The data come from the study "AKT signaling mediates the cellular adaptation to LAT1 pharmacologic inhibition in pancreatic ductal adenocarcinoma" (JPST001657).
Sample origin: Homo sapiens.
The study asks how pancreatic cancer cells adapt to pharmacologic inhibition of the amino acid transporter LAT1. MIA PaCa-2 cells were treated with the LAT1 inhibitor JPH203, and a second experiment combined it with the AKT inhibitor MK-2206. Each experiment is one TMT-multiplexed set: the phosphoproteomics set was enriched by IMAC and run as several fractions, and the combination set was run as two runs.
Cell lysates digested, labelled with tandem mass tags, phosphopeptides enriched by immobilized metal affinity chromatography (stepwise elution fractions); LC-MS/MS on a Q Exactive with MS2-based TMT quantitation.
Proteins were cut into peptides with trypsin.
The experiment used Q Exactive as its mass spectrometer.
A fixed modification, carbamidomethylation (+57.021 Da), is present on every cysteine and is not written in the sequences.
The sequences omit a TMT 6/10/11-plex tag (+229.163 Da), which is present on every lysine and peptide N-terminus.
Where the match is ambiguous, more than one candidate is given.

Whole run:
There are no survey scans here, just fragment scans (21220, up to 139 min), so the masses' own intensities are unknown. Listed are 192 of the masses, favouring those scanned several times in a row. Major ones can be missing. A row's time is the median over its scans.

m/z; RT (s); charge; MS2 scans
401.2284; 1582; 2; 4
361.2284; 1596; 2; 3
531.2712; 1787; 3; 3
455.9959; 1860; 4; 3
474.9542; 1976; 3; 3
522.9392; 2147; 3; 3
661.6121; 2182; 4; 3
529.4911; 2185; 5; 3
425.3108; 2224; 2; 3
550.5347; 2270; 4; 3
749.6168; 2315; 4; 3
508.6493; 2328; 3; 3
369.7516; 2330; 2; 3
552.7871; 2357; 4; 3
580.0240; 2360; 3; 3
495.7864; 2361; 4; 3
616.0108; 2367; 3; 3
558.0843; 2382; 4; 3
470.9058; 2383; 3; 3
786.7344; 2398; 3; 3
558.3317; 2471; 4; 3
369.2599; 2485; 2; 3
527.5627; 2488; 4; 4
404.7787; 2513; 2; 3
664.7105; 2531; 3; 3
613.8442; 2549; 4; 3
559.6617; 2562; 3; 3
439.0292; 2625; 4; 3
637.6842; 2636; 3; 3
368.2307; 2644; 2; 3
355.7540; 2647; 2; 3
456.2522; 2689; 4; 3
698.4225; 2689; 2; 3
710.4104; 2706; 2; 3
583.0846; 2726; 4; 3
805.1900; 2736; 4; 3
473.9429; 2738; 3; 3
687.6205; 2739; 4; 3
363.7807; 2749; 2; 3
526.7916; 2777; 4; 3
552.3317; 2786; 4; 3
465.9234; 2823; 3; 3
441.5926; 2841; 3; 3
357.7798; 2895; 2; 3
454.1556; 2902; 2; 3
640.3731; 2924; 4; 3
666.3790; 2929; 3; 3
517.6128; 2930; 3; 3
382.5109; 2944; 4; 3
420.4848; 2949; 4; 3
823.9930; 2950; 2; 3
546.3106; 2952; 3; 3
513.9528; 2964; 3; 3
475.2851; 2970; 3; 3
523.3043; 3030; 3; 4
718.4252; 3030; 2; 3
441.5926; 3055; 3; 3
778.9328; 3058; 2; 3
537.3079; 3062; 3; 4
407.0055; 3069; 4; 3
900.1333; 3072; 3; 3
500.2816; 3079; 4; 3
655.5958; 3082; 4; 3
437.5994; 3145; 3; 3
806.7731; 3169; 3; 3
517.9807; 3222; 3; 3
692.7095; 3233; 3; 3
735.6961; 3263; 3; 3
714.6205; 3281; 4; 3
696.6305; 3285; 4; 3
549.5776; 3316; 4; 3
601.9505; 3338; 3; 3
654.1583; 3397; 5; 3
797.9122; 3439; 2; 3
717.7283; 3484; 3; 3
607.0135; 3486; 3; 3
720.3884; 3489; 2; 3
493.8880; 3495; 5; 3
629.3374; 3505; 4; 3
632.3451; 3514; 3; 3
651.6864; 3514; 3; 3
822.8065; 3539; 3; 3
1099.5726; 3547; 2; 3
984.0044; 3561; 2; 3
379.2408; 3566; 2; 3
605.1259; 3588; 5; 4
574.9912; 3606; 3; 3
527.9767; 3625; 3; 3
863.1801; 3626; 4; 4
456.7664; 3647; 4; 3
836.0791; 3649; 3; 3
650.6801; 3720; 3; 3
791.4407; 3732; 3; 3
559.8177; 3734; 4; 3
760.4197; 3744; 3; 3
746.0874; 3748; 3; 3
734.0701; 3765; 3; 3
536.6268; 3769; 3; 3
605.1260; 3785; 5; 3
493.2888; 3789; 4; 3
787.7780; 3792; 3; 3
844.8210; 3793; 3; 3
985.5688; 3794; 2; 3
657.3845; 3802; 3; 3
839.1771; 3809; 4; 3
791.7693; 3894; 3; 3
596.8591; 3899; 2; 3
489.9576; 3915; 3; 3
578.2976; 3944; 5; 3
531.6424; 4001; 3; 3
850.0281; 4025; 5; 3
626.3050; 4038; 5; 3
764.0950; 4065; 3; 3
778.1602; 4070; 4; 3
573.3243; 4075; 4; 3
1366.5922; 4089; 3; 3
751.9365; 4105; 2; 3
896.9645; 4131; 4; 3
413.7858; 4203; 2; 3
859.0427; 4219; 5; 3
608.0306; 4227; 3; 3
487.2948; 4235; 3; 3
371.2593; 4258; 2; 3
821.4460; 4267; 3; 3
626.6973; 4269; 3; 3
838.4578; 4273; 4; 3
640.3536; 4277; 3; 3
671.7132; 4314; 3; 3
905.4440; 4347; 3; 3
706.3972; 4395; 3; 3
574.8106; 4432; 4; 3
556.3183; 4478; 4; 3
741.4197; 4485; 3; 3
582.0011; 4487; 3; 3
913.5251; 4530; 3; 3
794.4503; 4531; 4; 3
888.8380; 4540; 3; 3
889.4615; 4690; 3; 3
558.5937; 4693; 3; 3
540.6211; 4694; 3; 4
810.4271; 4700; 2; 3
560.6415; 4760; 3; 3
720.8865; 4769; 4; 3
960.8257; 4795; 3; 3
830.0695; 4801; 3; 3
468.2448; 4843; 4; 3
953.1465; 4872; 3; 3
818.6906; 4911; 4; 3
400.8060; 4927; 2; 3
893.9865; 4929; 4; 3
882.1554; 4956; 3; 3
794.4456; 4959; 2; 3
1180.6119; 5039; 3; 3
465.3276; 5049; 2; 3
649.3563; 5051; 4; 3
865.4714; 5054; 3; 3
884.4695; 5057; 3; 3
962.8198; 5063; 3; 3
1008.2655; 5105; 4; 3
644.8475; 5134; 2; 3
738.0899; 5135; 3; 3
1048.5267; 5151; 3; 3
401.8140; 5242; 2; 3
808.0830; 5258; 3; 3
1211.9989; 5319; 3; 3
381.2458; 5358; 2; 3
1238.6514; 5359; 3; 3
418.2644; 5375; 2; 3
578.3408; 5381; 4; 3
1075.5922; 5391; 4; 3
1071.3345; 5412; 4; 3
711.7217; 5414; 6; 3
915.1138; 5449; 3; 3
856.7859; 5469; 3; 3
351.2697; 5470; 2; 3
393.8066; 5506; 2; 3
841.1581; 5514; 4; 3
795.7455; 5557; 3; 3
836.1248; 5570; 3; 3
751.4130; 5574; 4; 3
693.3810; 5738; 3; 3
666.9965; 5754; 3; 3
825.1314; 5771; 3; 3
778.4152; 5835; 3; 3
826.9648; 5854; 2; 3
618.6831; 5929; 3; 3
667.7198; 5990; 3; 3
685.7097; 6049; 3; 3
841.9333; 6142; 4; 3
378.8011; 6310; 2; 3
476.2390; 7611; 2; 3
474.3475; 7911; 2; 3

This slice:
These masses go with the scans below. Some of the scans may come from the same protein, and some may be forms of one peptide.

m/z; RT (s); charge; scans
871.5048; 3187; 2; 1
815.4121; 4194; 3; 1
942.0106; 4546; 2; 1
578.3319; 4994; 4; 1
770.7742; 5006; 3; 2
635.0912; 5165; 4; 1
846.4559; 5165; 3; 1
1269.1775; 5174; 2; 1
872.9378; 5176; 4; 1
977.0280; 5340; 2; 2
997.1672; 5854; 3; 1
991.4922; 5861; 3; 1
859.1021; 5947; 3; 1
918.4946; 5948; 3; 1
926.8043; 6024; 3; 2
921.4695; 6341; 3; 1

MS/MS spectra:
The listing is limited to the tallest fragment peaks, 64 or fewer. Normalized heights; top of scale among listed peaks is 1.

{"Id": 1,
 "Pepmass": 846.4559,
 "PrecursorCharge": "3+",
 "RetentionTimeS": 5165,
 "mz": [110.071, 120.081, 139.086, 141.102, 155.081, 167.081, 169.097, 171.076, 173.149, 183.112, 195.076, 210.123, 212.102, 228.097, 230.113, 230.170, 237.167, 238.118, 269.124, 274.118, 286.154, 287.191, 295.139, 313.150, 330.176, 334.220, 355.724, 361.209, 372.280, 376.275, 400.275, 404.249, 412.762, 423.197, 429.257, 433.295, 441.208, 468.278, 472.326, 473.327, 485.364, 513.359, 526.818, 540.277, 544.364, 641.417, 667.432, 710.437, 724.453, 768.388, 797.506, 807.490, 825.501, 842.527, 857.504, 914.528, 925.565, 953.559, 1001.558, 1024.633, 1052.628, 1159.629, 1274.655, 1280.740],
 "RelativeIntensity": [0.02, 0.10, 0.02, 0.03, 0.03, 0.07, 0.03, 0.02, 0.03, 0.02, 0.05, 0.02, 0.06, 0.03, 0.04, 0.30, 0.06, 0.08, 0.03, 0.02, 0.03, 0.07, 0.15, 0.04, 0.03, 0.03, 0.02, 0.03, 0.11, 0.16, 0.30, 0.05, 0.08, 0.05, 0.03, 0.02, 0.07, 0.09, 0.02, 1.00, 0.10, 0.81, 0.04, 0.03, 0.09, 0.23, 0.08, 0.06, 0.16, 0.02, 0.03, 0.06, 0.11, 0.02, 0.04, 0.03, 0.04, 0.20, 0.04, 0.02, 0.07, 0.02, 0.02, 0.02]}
Top candidate: GLLPGGTQVLDGTSGFS[Phospho]PAPK (99%)
Marked peaks: immonium F = 120.081 | internal PA-CO = 141.102 | internal PG = 155.081 | internal PA = 169.097 | internal PGG = 212.102 | internal TQ = 230.113 | whole tag = 230.170 | y2(2+) = 237.167 | b1 = 287.191 | internal PGGT = 313.150 | y5-H3PO4(2+) = 355.724 | a2 = 372.280 | y1 = 376.275 | b2 = 400.275 | y6-H3PO4(2+) = 429.257 | internal PGGTQ = 441.208 | y2 = 473.327 | a3 = 485.364 | b3 = 513.359 | internal PGGTQV = 540.277 | y3 = 544.364 | y4 = 641.417 | b5 = 667.432 | y5-H3PO4 = 710.437 | b6 = 724.453 | a7 = 797.506 | b7-H2O = 807.490 | b7 = 825.501 | y6-H3PO4 = 857.504 | y7-H3PO4 = 914.528 | a8 = 925.565 | b8 = 953.559 | y8-H3PO4 = 1001.558 | a9 = 1024.633 | b9 = 1052.628 | y10-H3PO4 = 1159.629 | y11-H3PO4 = 1274.655 | b11 = 1280.740

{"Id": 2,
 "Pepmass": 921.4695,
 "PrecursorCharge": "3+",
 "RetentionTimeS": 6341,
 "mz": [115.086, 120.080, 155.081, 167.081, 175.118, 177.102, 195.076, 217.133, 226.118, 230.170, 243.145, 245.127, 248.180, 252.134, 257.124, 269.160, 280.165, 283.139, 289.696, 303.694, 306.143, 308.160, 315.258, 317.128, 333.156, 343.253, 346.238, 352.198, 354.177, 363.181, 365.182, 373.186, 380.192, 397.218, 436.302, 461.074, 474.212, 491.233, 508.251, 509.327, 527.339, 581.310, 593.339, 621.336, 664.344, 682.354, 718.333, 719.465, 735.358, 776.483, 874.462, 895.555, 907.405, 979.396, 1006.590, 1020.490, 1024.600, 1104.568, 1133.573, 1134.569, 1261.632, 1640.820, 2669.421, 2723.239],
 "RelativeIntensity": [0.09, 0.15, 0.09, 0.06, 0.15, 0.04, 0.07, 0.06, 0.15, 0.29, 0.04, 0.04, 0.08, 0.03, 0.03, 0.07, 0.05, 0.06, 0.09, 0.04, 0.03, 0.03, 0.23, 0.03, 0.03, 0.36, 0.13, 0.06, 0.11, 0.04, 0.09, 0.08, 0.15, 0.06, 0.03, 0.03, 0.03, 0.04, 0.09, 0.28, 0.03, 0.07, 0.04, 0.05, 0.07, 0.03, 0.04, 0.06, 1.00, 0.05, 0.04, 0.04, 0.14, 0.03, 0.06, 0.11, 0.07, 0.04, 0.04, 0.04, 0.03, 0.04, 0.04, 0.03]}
Top candidate: IPS[Phospho]PIGFTPGPQQLLGDPFQGMR (99%)
Marked peaks: immonium F = 120.080 | internal PG = 155.081 | y1 = 175.118 | internal PF-CO = 217.133 | internal PQ = 226.118 | whole tag = 230.170 | internal PF = 245.127 | internal PGP = 252.134 | internal QQ = 257.124 | internal GPQ = 283.139 | internal GFT = 306.143 | a1 = 315.258 | internal QGM = 317.128 | internal FQG = 333.156 | b1 = 343.253 | internal PQQ = 354.177 | y3 = 363.181 | internal PFQ = 373.186 | internal PGPQ = 380.192 | y4-NH3 = 474.212 | y4 = 491.233 | internal PGPQQ = 508.251 | b3-H3PO4 = 509.327 | internal PGPQQL = 621.336 | y6-NH3 = 718.333 | b5-H3PO4 = 719.465 | y6 = 735.358 | b6-H3PO4 = 776.483 | b6 = 874.462 | y8 = 907.405 | y9 = 1020.490 | b8-H3PO4 = 1024.600 | b8-H2O = 1104.568 | y10 = 1133.573 | y10+i = 1134.569 | y11 = 1261.632 | y15 = 1640.820

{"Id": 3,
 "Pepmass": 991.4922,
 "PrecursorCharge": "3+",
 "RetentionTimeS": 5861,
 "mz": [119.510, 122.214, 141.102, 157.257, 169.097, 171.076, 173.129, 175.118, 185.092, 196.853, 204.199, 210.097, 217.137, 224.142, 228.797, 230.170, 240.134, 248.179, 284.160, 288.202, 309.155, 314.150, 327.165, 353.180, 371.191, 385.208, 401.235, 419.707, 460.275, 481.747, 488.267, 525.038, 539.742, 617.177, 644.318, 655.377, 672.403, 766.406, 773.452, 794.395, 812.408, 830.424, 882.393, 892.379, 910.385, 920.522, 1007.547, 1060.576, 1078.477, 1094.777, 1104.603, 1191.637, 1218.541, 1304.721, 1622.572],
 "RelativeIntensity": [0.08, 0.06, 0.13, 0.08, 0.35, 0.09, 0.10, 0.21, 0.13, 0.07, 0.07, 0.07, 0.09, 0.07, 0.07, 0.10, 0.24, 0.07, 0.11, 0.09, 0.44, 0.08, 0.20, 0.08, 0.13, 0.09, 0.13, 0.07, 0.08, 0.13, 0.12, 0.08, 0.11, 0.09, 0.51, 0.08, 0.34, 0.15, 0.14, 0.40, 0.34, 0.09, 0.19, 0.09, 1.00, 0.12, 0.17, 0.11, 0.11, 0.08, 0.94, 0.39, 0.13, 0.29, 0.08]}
Top candidate: GNSSS[Phospho]PAPAASITSMLSPSFTPTSVIR (70%); or GNSS[Phospho]SPAPAASITSMLSPSFTPTSVIR (25%)
Positional isomers that this scan does not fully resolve.
Marked peaks (first sequence): internal PA-CO = 141.102 | internal PA = 169.097 | y1 = 175.118 | internal SP = 185.092 | whole tag = 230.170 | internal APA = 240.134 | y2 = 288.202 | internal PAAS = 327.165 | internal LSPS = 385.208 | b2 = 401.235 | a3 = 460.275 | b3 = 488.267 | b5-H3PO4 = 644.318 | y6-NH3 = 655.377 | y6 = 672.403 | y7 = 773.452 | a7 = 882.393 | b7-H2O = 892.379 | b7 = 910.385 | y8 = 920.522 | y9 = 1007.547 | b9 = 1078.477 | y10 = 1104.603 | y11 = 1191.637 | b11-H2O = 1218.541 | y12 = 1304.721

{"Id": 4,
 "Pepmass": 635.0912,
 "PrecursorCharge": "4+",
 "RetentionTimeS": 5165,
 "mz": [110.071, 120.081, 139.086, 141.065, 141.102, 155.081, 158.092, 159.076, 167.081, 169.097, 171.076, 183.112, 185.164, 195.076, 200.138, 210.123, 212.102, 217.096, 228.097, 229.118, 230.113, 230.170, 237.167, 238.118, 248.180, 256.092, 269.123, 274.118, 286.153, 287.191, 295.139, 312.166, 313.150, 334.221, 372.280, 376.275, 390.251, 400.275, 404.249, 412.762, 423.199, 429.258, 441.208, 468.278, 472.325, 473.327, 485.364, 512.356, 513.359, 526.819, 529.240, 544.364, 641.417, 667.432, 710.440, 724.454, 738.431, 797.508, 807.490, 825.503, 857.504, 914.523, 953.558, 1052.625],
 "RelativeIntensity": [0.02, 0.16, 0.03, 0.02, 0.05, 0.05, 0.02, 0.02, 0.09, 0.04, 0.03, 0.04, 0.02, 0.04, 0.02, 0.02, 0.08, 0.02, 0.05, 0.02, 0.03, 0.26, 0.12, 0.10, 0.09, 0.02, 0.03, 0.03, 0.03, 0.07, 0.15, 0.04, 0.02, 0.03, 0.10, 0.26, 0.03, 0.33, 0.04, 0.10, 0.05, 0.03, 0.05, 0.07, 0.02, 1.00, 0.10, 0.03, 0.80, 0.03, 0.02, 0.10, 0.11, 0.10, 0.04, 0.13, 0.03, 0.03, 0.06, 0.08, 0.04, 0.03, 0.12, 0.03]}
Same neutral mass as scan 1, at another charge and at about the same time. The peaks in common include that scan's b7, b8, b9, y1, y2, y2(2+), y3 and y4.
Top candidate: GLLPGGTQVLDGTSGFS[Phospho]PAPK (98%)
Marked peaks: immonium F = 120.081 | internal GT-H2O = 141.065 | internal PA-CO = 141.102 | internal PG = 155.081 | internal GT = 159.076 | internal PA = 169.097 | internal PGG = 212.102 | internal LD = 229.118 | internal TQ = 230.113 | whole tag = 230.170 | y2(2+) = 237.167 | b1 = 287.191 | internal PGGT = 313.150 | a2 = 372.280 | y1 = 376.275 | b2 = 400.275 | y6-H3PO4(2+) = 429.258 | internal PGGTQ = 441.208 | y2 = 473.327 | a3 = 485.364 | b3 = 513.359 | y3 = 544.364 | y4 = 641.417 | b5 = 667.432 | y5-H3PO4 = 710.440 | b6 = 724.454 | a7 = 797.508 | b7-H2O = 807.490 | b7 = 825.503 | y6-H3PO4 = 857.504 | y7-H3PO4 = 914.523 | b8 = 953.558 | b9 = 1052.625

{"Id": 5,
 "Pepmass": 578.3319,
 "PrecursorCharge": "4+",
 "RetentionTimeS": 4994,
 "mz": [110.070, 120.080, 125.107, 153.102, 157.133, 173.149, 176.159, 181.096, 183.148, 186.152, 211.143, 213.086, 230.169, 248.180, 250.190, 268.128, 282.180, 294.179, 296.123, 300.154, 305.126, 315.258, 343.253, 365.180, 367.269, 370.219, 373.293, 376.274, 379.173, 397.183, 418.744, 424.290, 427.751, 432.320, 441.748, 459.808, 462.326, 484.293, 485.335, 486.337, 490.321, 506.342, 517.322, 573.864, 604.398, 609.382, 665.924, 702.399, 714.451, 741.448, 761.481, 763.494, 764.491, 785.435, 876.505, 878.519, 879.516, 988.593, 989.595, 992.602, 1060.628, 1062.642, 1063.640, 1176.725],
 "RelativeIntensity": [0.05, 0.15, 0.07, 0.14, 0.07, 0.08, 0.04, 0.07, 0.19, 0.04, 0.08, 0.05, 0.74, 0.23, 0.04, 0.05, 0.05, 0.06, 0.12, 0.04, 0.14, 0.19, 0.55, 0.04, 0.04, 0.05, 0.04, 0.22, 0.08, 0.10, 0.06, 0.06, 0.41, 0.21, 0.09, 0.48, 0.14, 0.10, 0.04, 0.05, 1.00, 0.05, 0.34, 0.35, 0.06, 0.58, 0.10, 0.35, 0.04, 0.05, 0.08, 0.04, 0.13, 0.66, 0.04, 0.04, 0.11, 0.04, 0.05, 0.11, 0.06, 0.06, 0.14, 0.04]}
Top candidate: LFPDT[Phospho]PLALDANKK (99%)
Marked peaks: immonium F = 120.080 | internal PL-CO = 183.148 | internal PL = 211.143 | internal PD = 213.086 | whole tag = 230.169 | internal PLA = 282.180 | internal ALD = 300.154 | a1 = 315.258 | b1 = 343.253 | y2(2+) = 367.269 | y1 = 376.274 | y3(2+) = 424.290 | y4(2+) = 459.808 | a2 = 462.326 | b2 = 490.321 | y5(2+) = 517.322 | y6(2+) = 573.864 | y7(2+) = 609.382 | y8(2+) = 665.924 | b4 = 702.399 | y9(2+) = 714.451 | b5-H3PO4 = 785.435

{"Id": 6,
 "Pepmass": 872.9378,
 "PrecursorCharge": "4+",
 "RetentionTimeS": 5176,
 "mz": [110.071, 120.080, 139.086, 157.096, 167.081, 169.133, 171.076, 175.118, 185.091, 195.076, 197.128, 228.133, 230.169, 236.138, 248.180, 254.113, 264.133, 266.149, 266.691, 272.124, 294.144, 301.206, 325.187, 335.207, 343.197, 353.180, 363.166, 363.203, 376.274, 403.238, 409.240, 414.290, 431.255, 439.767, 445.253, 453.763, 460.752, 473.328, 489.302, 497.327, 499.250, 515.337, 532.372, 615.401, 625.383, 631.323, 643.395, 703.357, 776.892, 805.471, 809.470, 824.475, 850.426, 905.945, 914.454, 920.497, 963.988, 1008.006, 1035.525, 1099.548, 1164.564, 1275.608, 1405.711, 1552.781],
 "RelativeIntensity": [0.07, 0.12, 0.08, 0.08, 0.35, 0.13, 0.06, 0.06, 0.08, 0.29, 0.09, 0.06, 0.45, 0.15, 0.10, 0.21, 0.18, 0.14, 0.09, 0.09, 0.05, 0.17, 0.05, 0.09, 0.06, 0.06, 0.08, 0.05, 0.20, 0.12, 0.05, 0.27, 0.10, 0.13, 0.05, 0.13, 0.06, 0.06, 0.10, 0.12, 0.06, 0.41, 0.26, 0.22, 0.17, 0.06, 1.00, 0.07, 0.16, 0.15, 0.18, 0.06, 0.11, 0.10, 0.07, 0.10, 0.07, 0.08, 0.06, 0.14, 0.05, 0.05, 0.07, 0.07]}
Top candidate: ALTQPS[Phospho]PVSTPSSVQFFLQEDDSADRK (90%); or ALTQPSPVST[Phospho]PSSVQFFLQEDDSADRK (5%)
Positional isomers that this scan does not fully resolve.
Marked peaks (first sequence): immonium F = 120.080 | internal PS-CO = 157.096 | internal PS-H2O = 167.081 | internal PV-CO = 169.133 | internal PS = 185.091 | internal PV = 197.128 | internal VQ = 228.133 | whole tag = 230.169 | internal PSS-H2O = 254.113 | y2(2+) = 266.691 | internal PSS = 272.124 | b1 = 301.206 | internal LTQ-H2O = 325.187 | internal LTQ = 343.197 | y1 = 376.274 | y5(2+) = 403.238 | b2 = 414.290 | y6(2+) = 460.752 | b3-H2O = 497.327 | internal PSSVQ = 499.250 | b3 = 515.337 | y2 = 532.372 | a4 = 615.401 | b4-H2O = 625.383 | b4 = 643.395 | y10(2+) = 703.357 | y11(2+) = 776.892 | y5 = 805.471 | b6-H3PO4 = 809.470 | y12(2+) = 850.426 | y13-NH3(2+) = 905.945 | y13(2+) = 914.454 | y6 = 920.497 | y14(2+) = 963.988 | y7 = 1035.525 | y17(2+) = 1099.548 | y8 = 1164.564 | y9-NH3 = 1275.608 | y10 = 1405.711 | y11 = 1552.781

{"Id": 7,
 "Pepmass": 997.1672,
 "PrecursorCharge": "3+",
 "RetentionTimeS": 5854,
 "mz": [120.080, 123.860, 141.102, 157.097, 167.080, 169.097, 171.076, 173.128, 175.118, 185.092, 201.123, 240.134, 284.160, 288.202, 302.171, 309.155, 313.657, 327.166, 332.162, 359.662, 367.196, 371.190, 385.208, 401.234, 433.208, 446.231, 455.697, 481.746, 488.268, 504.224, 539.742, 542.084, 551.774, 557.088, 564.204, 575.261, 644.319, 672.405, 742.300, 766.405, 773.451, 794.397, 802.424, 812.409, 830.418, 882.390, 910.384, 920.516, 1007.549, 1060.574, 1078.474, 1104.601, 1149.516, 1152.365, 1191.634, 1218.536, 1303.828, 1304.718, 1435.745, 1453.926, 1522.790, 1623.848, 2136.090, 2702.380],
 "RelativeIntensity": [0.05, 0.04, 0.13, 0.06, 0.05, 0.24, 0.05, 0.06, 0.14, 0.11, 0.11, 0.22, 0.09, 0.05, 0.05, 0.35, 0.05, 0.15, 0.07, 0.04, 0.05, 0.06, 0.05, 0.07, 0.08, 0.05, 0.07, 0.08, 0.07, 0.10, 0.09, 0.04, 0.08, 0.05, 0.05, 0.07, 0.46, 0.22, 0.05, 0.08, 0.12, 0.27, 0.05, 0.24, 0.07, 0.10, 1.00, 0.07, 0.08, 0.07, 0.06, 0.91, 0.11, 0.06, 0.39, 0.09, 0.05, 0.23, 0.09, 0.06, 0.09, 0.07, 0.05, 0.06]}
Top candidate: GNSSS[Phospho]PAPAASITSM[Oxidation]LSPSFTPTSVIR selected as M+1 (55%); or GNSS[Phospho]SPAPAASITSM[Oxidation]LSPSFTPTSVIR selected as M+1 (40%)
Positional isomers that this scan does not fully resolve.
Marked peaks (first sequence): immonium F = 120.080 | internal PA-CO = 141.102 | internal SP-CO = 157.097 | internal SP-H2O = 167.080 | internal PA = 169.097 | internal SI-CO = 173.128 | y1 = 175.118 | internal SP = 185.092 | internal SI = 201.123 | internal APA = 240.134 | internal SIT-H2O = 284.160 | y2 = 288.202 | internal SIT = 302.171 | internal PAAS = 327.166 | internal PSF = 332.162 | internal LSPS = 385.208 | b2 = 401.234 | internal PSFT = 433.208 | b3 = 488.268 | b5-H3PO4 = 644.319 | y6 = 672.405 | b5 = 742.300 | y7 = 773.451 | b7-H3PO4 = 812.409 | a7 = 882.390 | b7 = 910.384 | y8 = 920.516 | y9 = 1007.549 | b9 = 1078.474 | y10 = 1104.601 | b10 = 1149.516 | y11 = 1191.634 | b11-H2O = 1218.536 | y12 = 1304.718

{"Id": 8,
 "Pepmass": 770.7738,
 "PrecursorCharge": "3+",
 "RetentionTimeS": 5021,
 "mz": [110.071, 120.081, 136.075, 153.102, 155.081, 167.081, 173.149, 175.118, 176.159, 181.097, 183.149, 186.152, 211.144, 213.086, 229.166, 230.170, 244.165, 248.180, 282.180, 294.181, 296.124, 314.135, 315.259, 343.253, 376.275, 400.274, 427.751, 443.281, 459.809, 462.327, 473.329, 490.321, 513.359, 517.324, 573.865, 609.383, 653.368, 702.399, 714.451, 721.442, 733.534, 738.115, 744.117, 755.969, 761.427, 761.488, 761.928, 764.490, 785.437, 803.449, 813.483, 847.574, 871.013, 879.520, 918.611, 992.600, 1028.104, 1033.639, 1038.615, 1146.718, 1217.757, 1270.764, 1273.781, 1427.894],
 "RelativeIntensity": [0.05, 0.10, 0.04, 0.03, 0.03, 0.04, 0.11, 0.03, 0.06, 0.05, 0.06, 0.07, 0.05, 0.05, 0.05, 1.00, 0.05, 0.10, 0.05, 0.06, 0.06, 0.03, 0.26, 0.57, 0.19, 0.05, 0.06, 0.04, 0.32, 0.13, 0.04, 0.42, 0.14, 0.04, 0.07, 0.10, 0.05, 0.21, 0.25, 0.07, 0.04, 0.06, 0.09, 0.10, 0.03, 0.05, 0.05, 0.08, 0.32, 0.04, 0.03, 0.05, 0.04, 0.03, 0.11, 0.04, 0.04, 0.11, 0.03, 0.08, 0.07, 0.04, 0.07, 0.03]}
Same neutral mass as scan 5, at another charge and at about the same time. The peaks in common include that scan's b2, b4, y1, y4(2+), y5(2+), y6(2+), y7(2+) and y9(2+).
Top candidate: LFPDT[Phospho]PLALDANKK (99%)
Marked peaks: immonium F = 120.081 | internal PL-CO = 183.149 | internal PL = 211.144 | internal PD = 213.086 | whole tag = 230.170 | internal PLA = 282.180 | a1 = 315.259 | b1 = 343.253 | y1 = 376.275 | y4(2+) = 459.809 | a2 = 462.327 | b2 = 490.321 | y5(2+) = 517.324 | y6(2+) = 573.865 | y7(2+) = 609.383 | b4 = 702.399 | y9(2+) = 714.451 | y2 = 733.534 | precursor-H3PO4(3+) = 738.115 | y10-H3PO4(2+) = 755.969 | b5-H3PO4 = 785.437 | y11-H3PO4(2+) = 813.483 | y3 = 847.574 | y4 = 918.611 | y5 = 1033.639 | y6 = 1146.718 | y7 = 1217.757 | y9 = 1427.894

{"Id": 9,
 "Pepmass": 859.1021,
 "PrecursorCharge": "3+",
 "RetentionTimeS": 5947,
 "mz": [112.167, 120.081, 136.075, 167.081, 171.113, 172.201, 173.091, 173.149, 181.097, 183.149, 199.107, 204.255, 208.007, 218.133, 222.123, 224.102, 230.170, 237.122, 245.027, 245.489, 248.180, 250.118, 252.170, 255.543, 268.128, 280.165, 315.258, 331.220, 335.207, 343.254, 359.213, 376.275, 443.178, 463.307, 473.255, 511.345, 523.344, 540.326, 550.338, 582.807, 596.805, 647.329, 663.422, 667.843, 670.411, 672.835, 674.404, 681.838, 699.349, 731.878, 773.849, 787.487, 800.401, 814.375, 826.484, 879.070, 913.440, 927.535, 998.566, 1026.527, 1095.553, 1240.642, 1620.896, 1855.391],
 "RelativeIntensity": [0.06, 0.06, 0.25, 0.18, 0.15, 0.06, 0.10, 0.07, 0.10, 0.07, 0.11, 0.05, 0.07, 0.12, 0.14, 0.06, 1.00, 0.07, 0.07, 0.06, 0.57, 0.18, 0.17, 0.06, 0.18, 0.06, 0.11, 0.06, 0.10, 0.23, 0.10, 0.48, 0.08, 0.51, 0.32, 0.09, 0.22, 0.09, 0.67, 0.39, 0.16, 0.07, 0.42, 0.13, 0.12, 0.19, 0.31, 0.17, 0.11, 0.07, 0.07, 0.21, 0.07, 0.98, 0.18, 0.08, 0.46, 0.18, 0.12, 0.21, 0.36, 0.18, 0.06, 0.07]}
Top candidate: ENPEDVLS[Phospho]PTSVATYLSSK (95%)
Marked peaks: immonium Y = 136.075 | internal VA = 171.113 | internal AT = 173.091 | internal PT-H2O = 181.097 | internal PT = 199.107 | whole tag = 230.170 | a1 = 331.220 | b1 = 359.213 | y1 = 376.275 | y2 = 463.307 | b2 = 473.255 | y3 = 550.338 | y4 = 663.422 | b4 = 699.349 | b5 = 814.375 | y5 = 826.484 | b6 = 913.440 | y6 = 927.535 | y7 = 998.566 | b7 = 1026.527 | b8-H3PO4 = 1095.553

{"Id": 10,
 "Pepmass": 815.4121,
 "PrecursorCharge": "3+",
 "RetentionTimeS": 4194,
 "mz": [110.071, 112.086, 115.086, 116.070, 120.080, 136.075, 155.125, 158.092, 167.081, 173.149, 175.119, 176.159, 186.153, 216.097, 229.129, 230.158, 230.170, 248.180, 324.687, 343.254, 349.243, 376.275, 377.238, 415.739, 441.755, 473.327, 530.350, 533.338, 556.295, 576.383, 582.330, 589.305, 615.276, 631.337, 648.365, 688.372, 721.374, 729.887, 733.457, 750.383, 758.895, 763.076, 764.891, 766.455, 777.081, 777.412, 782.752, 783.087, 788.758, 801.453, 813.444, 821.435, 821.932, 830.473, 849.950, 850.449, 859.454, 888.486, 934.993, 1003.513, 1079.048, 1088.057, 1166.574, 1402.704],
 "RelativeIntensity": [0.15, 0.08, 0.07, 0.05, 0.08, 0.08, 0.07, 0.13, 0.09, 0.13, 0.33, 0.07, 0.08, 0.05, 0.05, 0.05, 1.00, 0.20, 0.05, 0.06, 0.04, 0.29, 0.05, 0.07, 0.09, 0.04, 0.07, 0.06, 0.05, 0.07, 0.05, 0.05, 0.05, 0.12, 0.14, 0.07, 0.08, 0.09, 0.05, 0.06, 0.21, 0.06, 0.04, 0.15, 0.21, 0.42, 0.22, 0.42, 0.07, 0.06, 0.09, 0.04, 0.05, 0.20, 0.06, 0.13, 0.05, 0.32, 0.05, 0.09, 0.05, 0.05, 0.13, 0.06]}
Top candidate: FRDLS[Phospho]PPRYDSLVQSQAR (99%)
Marked peaks: immonium R-NH3 = 112.086 | immonium F = 120.080 | immonium Y = 136.075 | y1-NH3 = 158.092 | y1 = 175.119 | y2-NH3 = 229.129 | whole tag = 230.170 | b3(2+) = 324.687 | a1 = 349.243 | b1 = 377.238 | b5-H3PO4(2+) = 415.739 | b2 = 533.338 | y5 = 589.305 | b3-NH3 = 631.337 | b3 = 648.365 | y6 = 688.372 | b10-H3PO4(2+) = 729.887 | y13-NH3(2+) = 750.383 | y13(2+) = 758.895 | precursor-H3PO4(3+) = 782.752 | precursor-H3PO4(3+)+i = 783.087 | y7 = 801.453 | b5-H3PO4 = 830.473 | y15-H3PO4(2+) = 849.950 | y8 = 888.486 | y9 = 1003.513 | y10 = 1166.574 | y12-NH3 = 1402.704

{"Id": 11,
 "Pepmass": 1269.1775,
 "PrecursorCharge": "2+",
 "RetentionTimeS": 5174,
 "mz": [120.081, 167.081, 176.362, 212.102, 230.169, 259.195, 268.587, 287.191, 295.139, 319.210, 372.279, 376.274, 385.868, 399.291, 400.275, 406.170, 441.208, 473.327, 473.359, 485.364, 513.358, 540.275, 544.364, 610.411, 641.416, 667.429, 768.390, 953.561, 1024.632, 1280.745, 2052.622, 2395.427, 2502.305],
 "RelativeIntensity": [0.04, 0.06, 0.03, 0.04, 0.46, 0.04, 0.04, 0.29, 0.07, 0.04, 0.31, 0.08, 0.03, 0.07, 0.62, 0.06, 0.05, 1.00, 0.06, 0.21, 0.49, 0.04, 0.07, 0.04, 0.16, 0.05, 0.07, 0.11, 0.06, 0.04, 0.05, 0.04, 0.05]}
Same neutral mass as scan 4, at another charge and at about the same time. Shared peaks include scan 4's b2, b3, b5, b8, y1, y2, y3 and y4.
Top candidate: GLLPGGTQVLDGTSGFS[Phospho]PAPK (80%); or GLLPGGTQVLDGTS[Phospho]GFSPAPK (10%); or GLLPGGTQVLDGT[Phospho]SGFSPAPK (5%)
Positional isomers that this scan does not fully resolve.
Marked peaks (first sequence): immonium F = 120.081 | internal PGG = 212.102 | whole tag = 230.169 | a1 = 259.195 | b1 = 287.191 | a2 = 372.279 | y1 = 376.274 | b2 = 400.275 | internal PGGTQ = 441.208 | y2 = 473.327 | a3 = 485.364 | b3 = 513.358 | internal PGGTQV = 540.275 | y3 = 544.364 | b4 = 610.411 | y4 = 641.416 | b5 = 667.429 | b8 = 953.561 | b11 = 1280.745

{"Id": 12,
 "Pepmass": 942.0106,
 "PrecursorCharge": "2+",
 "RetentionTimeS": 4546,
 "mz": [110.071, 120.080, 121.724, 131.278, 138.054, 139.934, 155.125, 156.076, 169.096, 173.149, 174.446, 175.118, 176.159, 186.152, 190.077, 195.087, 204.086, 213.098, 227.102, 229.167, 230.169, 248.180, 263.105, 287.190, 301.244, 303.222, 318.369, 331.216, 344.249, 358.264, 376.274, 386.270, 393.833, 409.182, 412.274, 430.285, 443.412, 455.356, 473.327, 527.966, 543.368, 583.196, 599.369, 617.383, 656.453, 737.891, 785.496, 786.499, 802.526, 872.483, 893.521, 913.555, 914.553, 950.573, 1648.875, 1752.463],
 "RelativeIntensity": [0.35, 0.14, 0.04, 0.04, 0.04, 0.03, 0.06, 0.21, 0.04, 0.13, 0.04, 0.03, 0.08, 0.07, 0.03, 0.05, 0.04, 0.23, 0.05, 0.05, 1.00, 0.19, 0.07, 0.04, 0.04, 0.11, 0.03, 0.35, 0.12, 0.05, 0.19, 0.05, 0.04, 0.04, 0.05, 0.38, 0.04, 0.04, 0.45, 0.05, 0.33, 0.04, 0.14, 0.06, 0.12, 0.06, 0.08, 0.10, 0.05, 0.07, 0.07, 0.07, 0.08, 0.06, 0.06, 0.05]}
Top candidate: TVIIEQSWGS[Phospho]PK (55%); or TVIIEQS[Phospho]WGSPK (45%)
Positional isomers that this scan does not fully resolve.
Marked peaks (first sequence): whole tag = 230.169 | a1 = 303.222 | b1 = 331.216 | y1-H2O = 358.264 | y1 = 376.274 | b2-H2O = 412.274 | b2 = 430.285 | y2 = 473.327 | b3 = 543.368 | y4-H3PO4 = 599.369 | b4 = 656.453 | b5 = 785.496 | y6-H3PO4 = 872.483 | b6 = 913.555 | b6+i = 914.553

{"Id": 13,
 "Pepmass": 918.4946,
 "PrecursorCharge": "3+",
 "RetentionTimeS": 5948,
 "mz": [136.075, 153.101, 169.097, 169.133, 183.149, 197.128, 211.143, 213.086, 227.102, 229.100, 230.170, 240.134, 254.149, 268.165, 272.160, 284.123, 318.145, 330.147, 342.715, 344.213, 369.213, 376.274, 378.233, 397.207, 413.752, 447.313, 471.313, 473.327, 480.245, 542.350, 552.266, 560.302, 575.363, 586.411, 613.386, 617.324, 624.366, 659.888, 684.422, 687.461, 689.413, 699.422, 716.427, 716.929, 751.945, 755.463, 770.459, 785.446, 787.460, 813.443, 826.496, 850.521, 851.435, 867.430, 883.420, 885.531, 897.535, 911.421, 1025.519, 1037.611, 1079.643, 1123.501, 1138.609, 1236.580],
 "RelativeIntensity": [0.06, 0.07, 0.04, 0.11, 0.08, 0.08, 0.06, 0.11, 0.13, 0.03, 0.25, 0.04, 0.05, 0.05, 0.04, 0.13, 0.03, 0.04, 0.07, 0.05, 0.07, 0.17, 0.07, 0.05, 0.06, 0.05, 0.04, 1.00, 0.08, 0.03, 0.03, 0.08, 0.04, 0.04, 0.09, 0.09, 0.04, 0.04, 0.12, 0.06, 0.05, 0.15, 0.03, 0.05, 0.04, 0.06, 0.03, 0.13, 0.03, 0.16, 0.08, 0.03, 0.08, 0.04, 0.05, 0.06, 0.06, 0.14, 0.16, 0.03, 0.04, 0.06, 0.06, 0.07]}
Top candidate: NFS[Phospho]GPVPDLPEGITVAYTIPK (99%)
Marked peaks: immonium Y = 136.075 | internal PV-CO = 169.133 | internal LP-CO = 183.149 | internal PV = 197.128 | internal LP = 211.143 | internal PD = 213.086 | internal PE = 227.102 | whole tag = 230.170 | internal GPV = 254.149 | internal GIT = 272.160 | internal PEG = 284.123 | b1 = 344.213 | y1 = 376.274 | internal LPEG = 397.207 | y2 = 473.327 | internal PDLPE = 552.266 | b3-H3PO4 = 560.302 | y3 = 586.411 | b4-H3PO4 = 617.324 | y4 = 687.461 | b6-H3PO4 = 813.443 | y5 = 850.521 | a6 = 883.420 | b6 = 911.421 | b8-H3PO4 = 1025.519 | b8 = 1123.501 | b9-H3PO4 = 1138.609 | b9 = 1236.580

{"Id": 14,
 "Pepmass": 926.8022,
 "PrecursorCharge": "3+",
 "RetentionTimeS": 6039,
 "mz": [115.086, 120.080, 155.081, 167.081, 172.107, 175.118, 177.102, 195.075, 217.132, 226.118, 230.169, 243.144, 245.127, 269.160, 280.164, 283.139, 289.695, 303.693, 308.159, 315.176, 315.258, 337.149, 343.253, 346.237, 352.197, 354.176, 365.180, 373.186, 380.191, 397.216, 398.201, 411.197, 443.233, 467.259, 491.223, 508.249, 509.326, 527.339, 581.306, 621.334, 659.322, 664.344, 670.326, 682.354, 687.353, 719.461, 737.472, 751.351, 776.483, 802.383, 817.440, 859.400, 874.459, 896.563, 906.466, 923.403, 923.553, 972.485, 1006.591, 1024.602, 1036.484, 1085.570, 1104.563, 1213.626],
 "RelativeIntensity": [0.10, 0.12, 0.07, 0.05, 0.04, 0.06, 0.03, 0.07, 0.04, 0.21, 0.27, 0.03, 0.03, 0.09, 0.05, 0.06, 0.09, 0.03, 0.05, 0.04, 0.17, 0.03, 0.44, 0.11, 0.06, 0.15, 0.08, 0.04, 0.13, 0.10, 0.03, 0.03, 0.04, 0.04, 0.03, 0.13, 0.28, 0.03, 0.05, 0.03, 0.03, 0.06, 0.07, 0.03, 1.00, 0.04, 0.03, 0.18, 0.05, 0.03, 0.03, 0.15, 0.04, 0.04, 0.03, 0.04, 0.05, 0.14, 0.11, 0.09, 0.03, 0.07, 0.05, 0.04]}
Compared with scan 2, this peptide measures about 16.00 Da heavier. The peaks in common include scan 2's b1, b6 and y1. Shifted by that mass: scan 2's y6 to 751.351, y8 to 923.403, y9 to 1036.484.
Top candidate: IPS[Phospho]PIGFTPGPQQLLGDPFQGM[Oxidation]R (90%)
Marked peaks: immonium F = 120.080 | y1 = 175.118 | whole tag = 230.169 | internal GPQ = 283.139 | y3-CH4SO = 315.176 | a1 = 315.258 | b1 = 343.253 | internal PQQ = 354.176 | internal PFQ = 373.186 | internal PGPQ = 380.191 | internal GPQQ = 411.197 | y4-CH4SO = 443.233 | internal PQQL = 467.259 | internal PGPQQ = 508.249 | b3-H3PO4 = 509.326 | internal PGPQQL = 621.334 | y6-CH4SO = 687.353 | b5-H3PO4 = 719.461 | y6 = 751.351 | b6-H3PO4 = 776.483 | y7-CH4SO = 802.383 | b5 = 817.440 | y8-CH4SO = 859.400 | b6 = 874.459 | y8 = 923.403 | b7-H3PO4 = 923.553 | y9-CH4SO = 972.485 | b8-H3PO4 = 1024.602 | y9 = 1036.484 | y10-CH4SO = 1085.570 | b8-H2O = 1104.563 | y11-CH4SO = 1213.626

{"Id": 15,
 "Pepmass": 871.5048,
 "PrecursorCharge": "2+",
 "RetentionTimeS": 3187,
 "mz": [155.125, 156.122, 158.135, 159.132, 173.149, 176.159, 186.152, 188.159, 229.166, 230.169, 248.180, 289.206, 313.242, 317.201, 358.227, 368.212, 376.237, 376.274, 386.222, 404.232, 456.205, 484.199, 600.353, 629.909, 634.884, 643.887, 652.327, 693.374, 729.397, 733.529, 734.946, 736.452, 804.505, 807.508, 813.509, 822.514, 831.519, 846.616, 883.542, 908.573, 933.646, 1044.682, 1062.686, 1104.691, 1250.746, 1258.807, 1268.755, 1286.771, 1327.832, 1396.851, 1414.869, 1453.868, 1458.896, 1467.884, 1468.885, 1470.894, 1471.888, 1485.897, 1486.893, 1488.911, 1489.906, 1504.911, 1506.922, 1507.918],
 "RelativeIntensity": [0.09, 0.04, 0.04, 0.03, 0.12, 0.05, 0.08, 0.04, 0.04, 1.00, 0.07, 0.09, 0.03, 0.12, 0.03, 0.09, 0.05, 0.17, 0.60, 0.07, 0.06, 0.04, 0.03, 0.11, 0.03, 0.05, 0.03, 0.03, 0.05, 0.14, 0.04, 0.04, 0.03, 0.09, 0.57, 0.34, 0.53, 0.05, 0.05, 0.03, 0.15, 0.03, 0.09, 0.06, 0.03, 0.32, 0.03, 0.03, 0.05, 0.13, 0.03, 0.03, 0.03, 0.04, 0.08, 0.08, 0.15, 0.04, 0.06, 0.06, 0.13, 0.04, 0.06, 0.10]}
Top candidate: SS[Phospho]PVESLKK (99%)
Marked peaks: whole tag = 230.169 | a1 = 289.206 | b1 = 317.201 | y1 = 376.274 | b2-H3PO4 = 386.222 | a2 = 456.205 | b2 = 484.199 | y7(2+) = 629.909 | b8-H3PO4(2+) = 634.884 | y2 = 733.529 | precursor-H3PO4(2+) = 822.514 | y3 = 846.616 | internal PVESLK = 883.542 | y4 = 933.646 | y5-H2O = 1044.682 | y5 = 1062.686 | y7 = 1258.807 | b8-H3PO4 = 1268.755 | y8-H3PO4 = 1327.832

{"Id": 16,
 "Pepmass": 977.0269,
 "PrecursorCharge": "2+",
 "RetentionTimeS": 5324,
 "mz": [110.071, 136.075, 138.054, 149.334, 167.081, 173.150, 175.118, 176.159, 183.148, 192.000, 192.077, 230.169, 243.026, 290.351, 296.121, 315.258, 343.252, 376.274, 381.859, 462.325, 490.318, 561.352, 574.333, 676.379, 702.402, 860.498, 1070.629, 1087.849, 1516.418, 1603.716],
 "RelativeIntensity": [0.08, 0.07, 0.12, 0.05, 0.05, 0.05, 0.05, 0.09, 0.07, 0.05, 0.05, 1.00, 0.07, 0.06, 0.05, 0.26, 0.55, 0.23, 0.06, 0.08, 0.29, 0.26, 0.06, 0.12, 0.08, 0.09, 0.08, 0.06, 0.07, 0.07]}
Compared with scan 5, this peptide measures about 357.26 Da lighter. The peaks in common include that scan's b1, b2, b4 and y1.
Top candidate: LFPDT[Phospho]PLALDANK (99%)
Marked peaks: whole tag = 230.169 | a1 = 315.258 | b1 = 343.252 | y1 = 376.274 | a2 = 462.325 | b2 = 490.318 | y3 = 561.352 | y4 = 676.379 | b4 = 702.402 | y6 = 860.498 | y8 = 1070.629

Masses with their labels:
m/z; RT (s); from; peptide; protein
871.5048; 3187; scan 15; SS[Phospho]PVESLKK; EIF4ENIF1
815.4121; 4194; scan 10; FRDLS[Phospho]PPRYDSLVQSQAR; CDK5RAP2
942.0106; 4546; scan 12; TVIIEQSWGS[Phospho]PK (site uncertain); HSPD1
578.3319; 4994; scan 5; LFPDT[Phospho]PLALDANKK; ILF3
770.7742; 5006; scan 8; LFPDT[Phospho]PLALDANKK; ILF3
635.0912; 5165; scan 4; GLLPGGTQVLDGTSGFS[Phospho]PAPK; CCNL2
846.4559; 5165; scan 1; GLLPGGTQVLDGTSGFS[Phospho]PAPK; CCNL2
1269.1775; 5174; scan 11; GLLPGGTQVLDGTSGFS[Phospho]PAPK (site uncertain); CCNL2
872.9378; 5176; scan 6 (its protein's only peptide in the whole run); ALTQPS[Phospho]PVSTPSSVQFFLQEDDSADRK (site uncertain); SLC4A2 (rests on one peptide)
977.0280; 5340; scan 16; LFPDT[Phospho]PLALDANK; ILF3
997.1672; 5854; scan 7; GNSSS[Phospho]PAPAASITSM[Oxidation]LSPSFTPTSVIR selected as M+1 (site uncertain); EIF4ENIF1
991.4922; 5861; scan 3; GNSSS[Phospho]PAPAASITSMLSPSFTPTSVIR (site uncertain); EIF4ENIF1
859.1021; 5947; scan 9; ENPEDVLS[Phospho]PTSVATYLSSK; CDK5RAP2
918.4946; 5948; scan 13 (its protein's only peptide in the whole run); NFS[Phospho]GPVPDLPEGITVAYTIPK; UBA5 (rests on one peptide)
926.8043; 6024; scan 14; IPS[Phospho]PIGFTPGPQQLLGDPFQGM[Oxidation]R; EIF4ENIF1
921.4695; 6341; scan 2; IPS[Phospho]PIGFTPGPQQLLGDPFQGMR; EIF4ENIF1

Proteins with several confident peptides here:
- Scans 2, 3, 7, 14 and 15: 3 peptides of Eukaryotic translation initiation factor 4E transporter (EIF4ENIF1, Q9NRA8). These scans cover residues 77-85, 585-607 and 677-703 of its 985 residues.
- Scans 5, 8 and 16: 2 peptides of Interleukin enhancer-binding factor 3 (ILF3, Q12906). These scans cover residues 588-601 of its 894 residues.
- Scans 9 and 10: 2 peptides of CDK5 regulatory subunit-associated protein 2 (CDK5RAP2, Q96SN8). These scans cover residues 1067-1085 and 1234-1251 of its 1893 residues.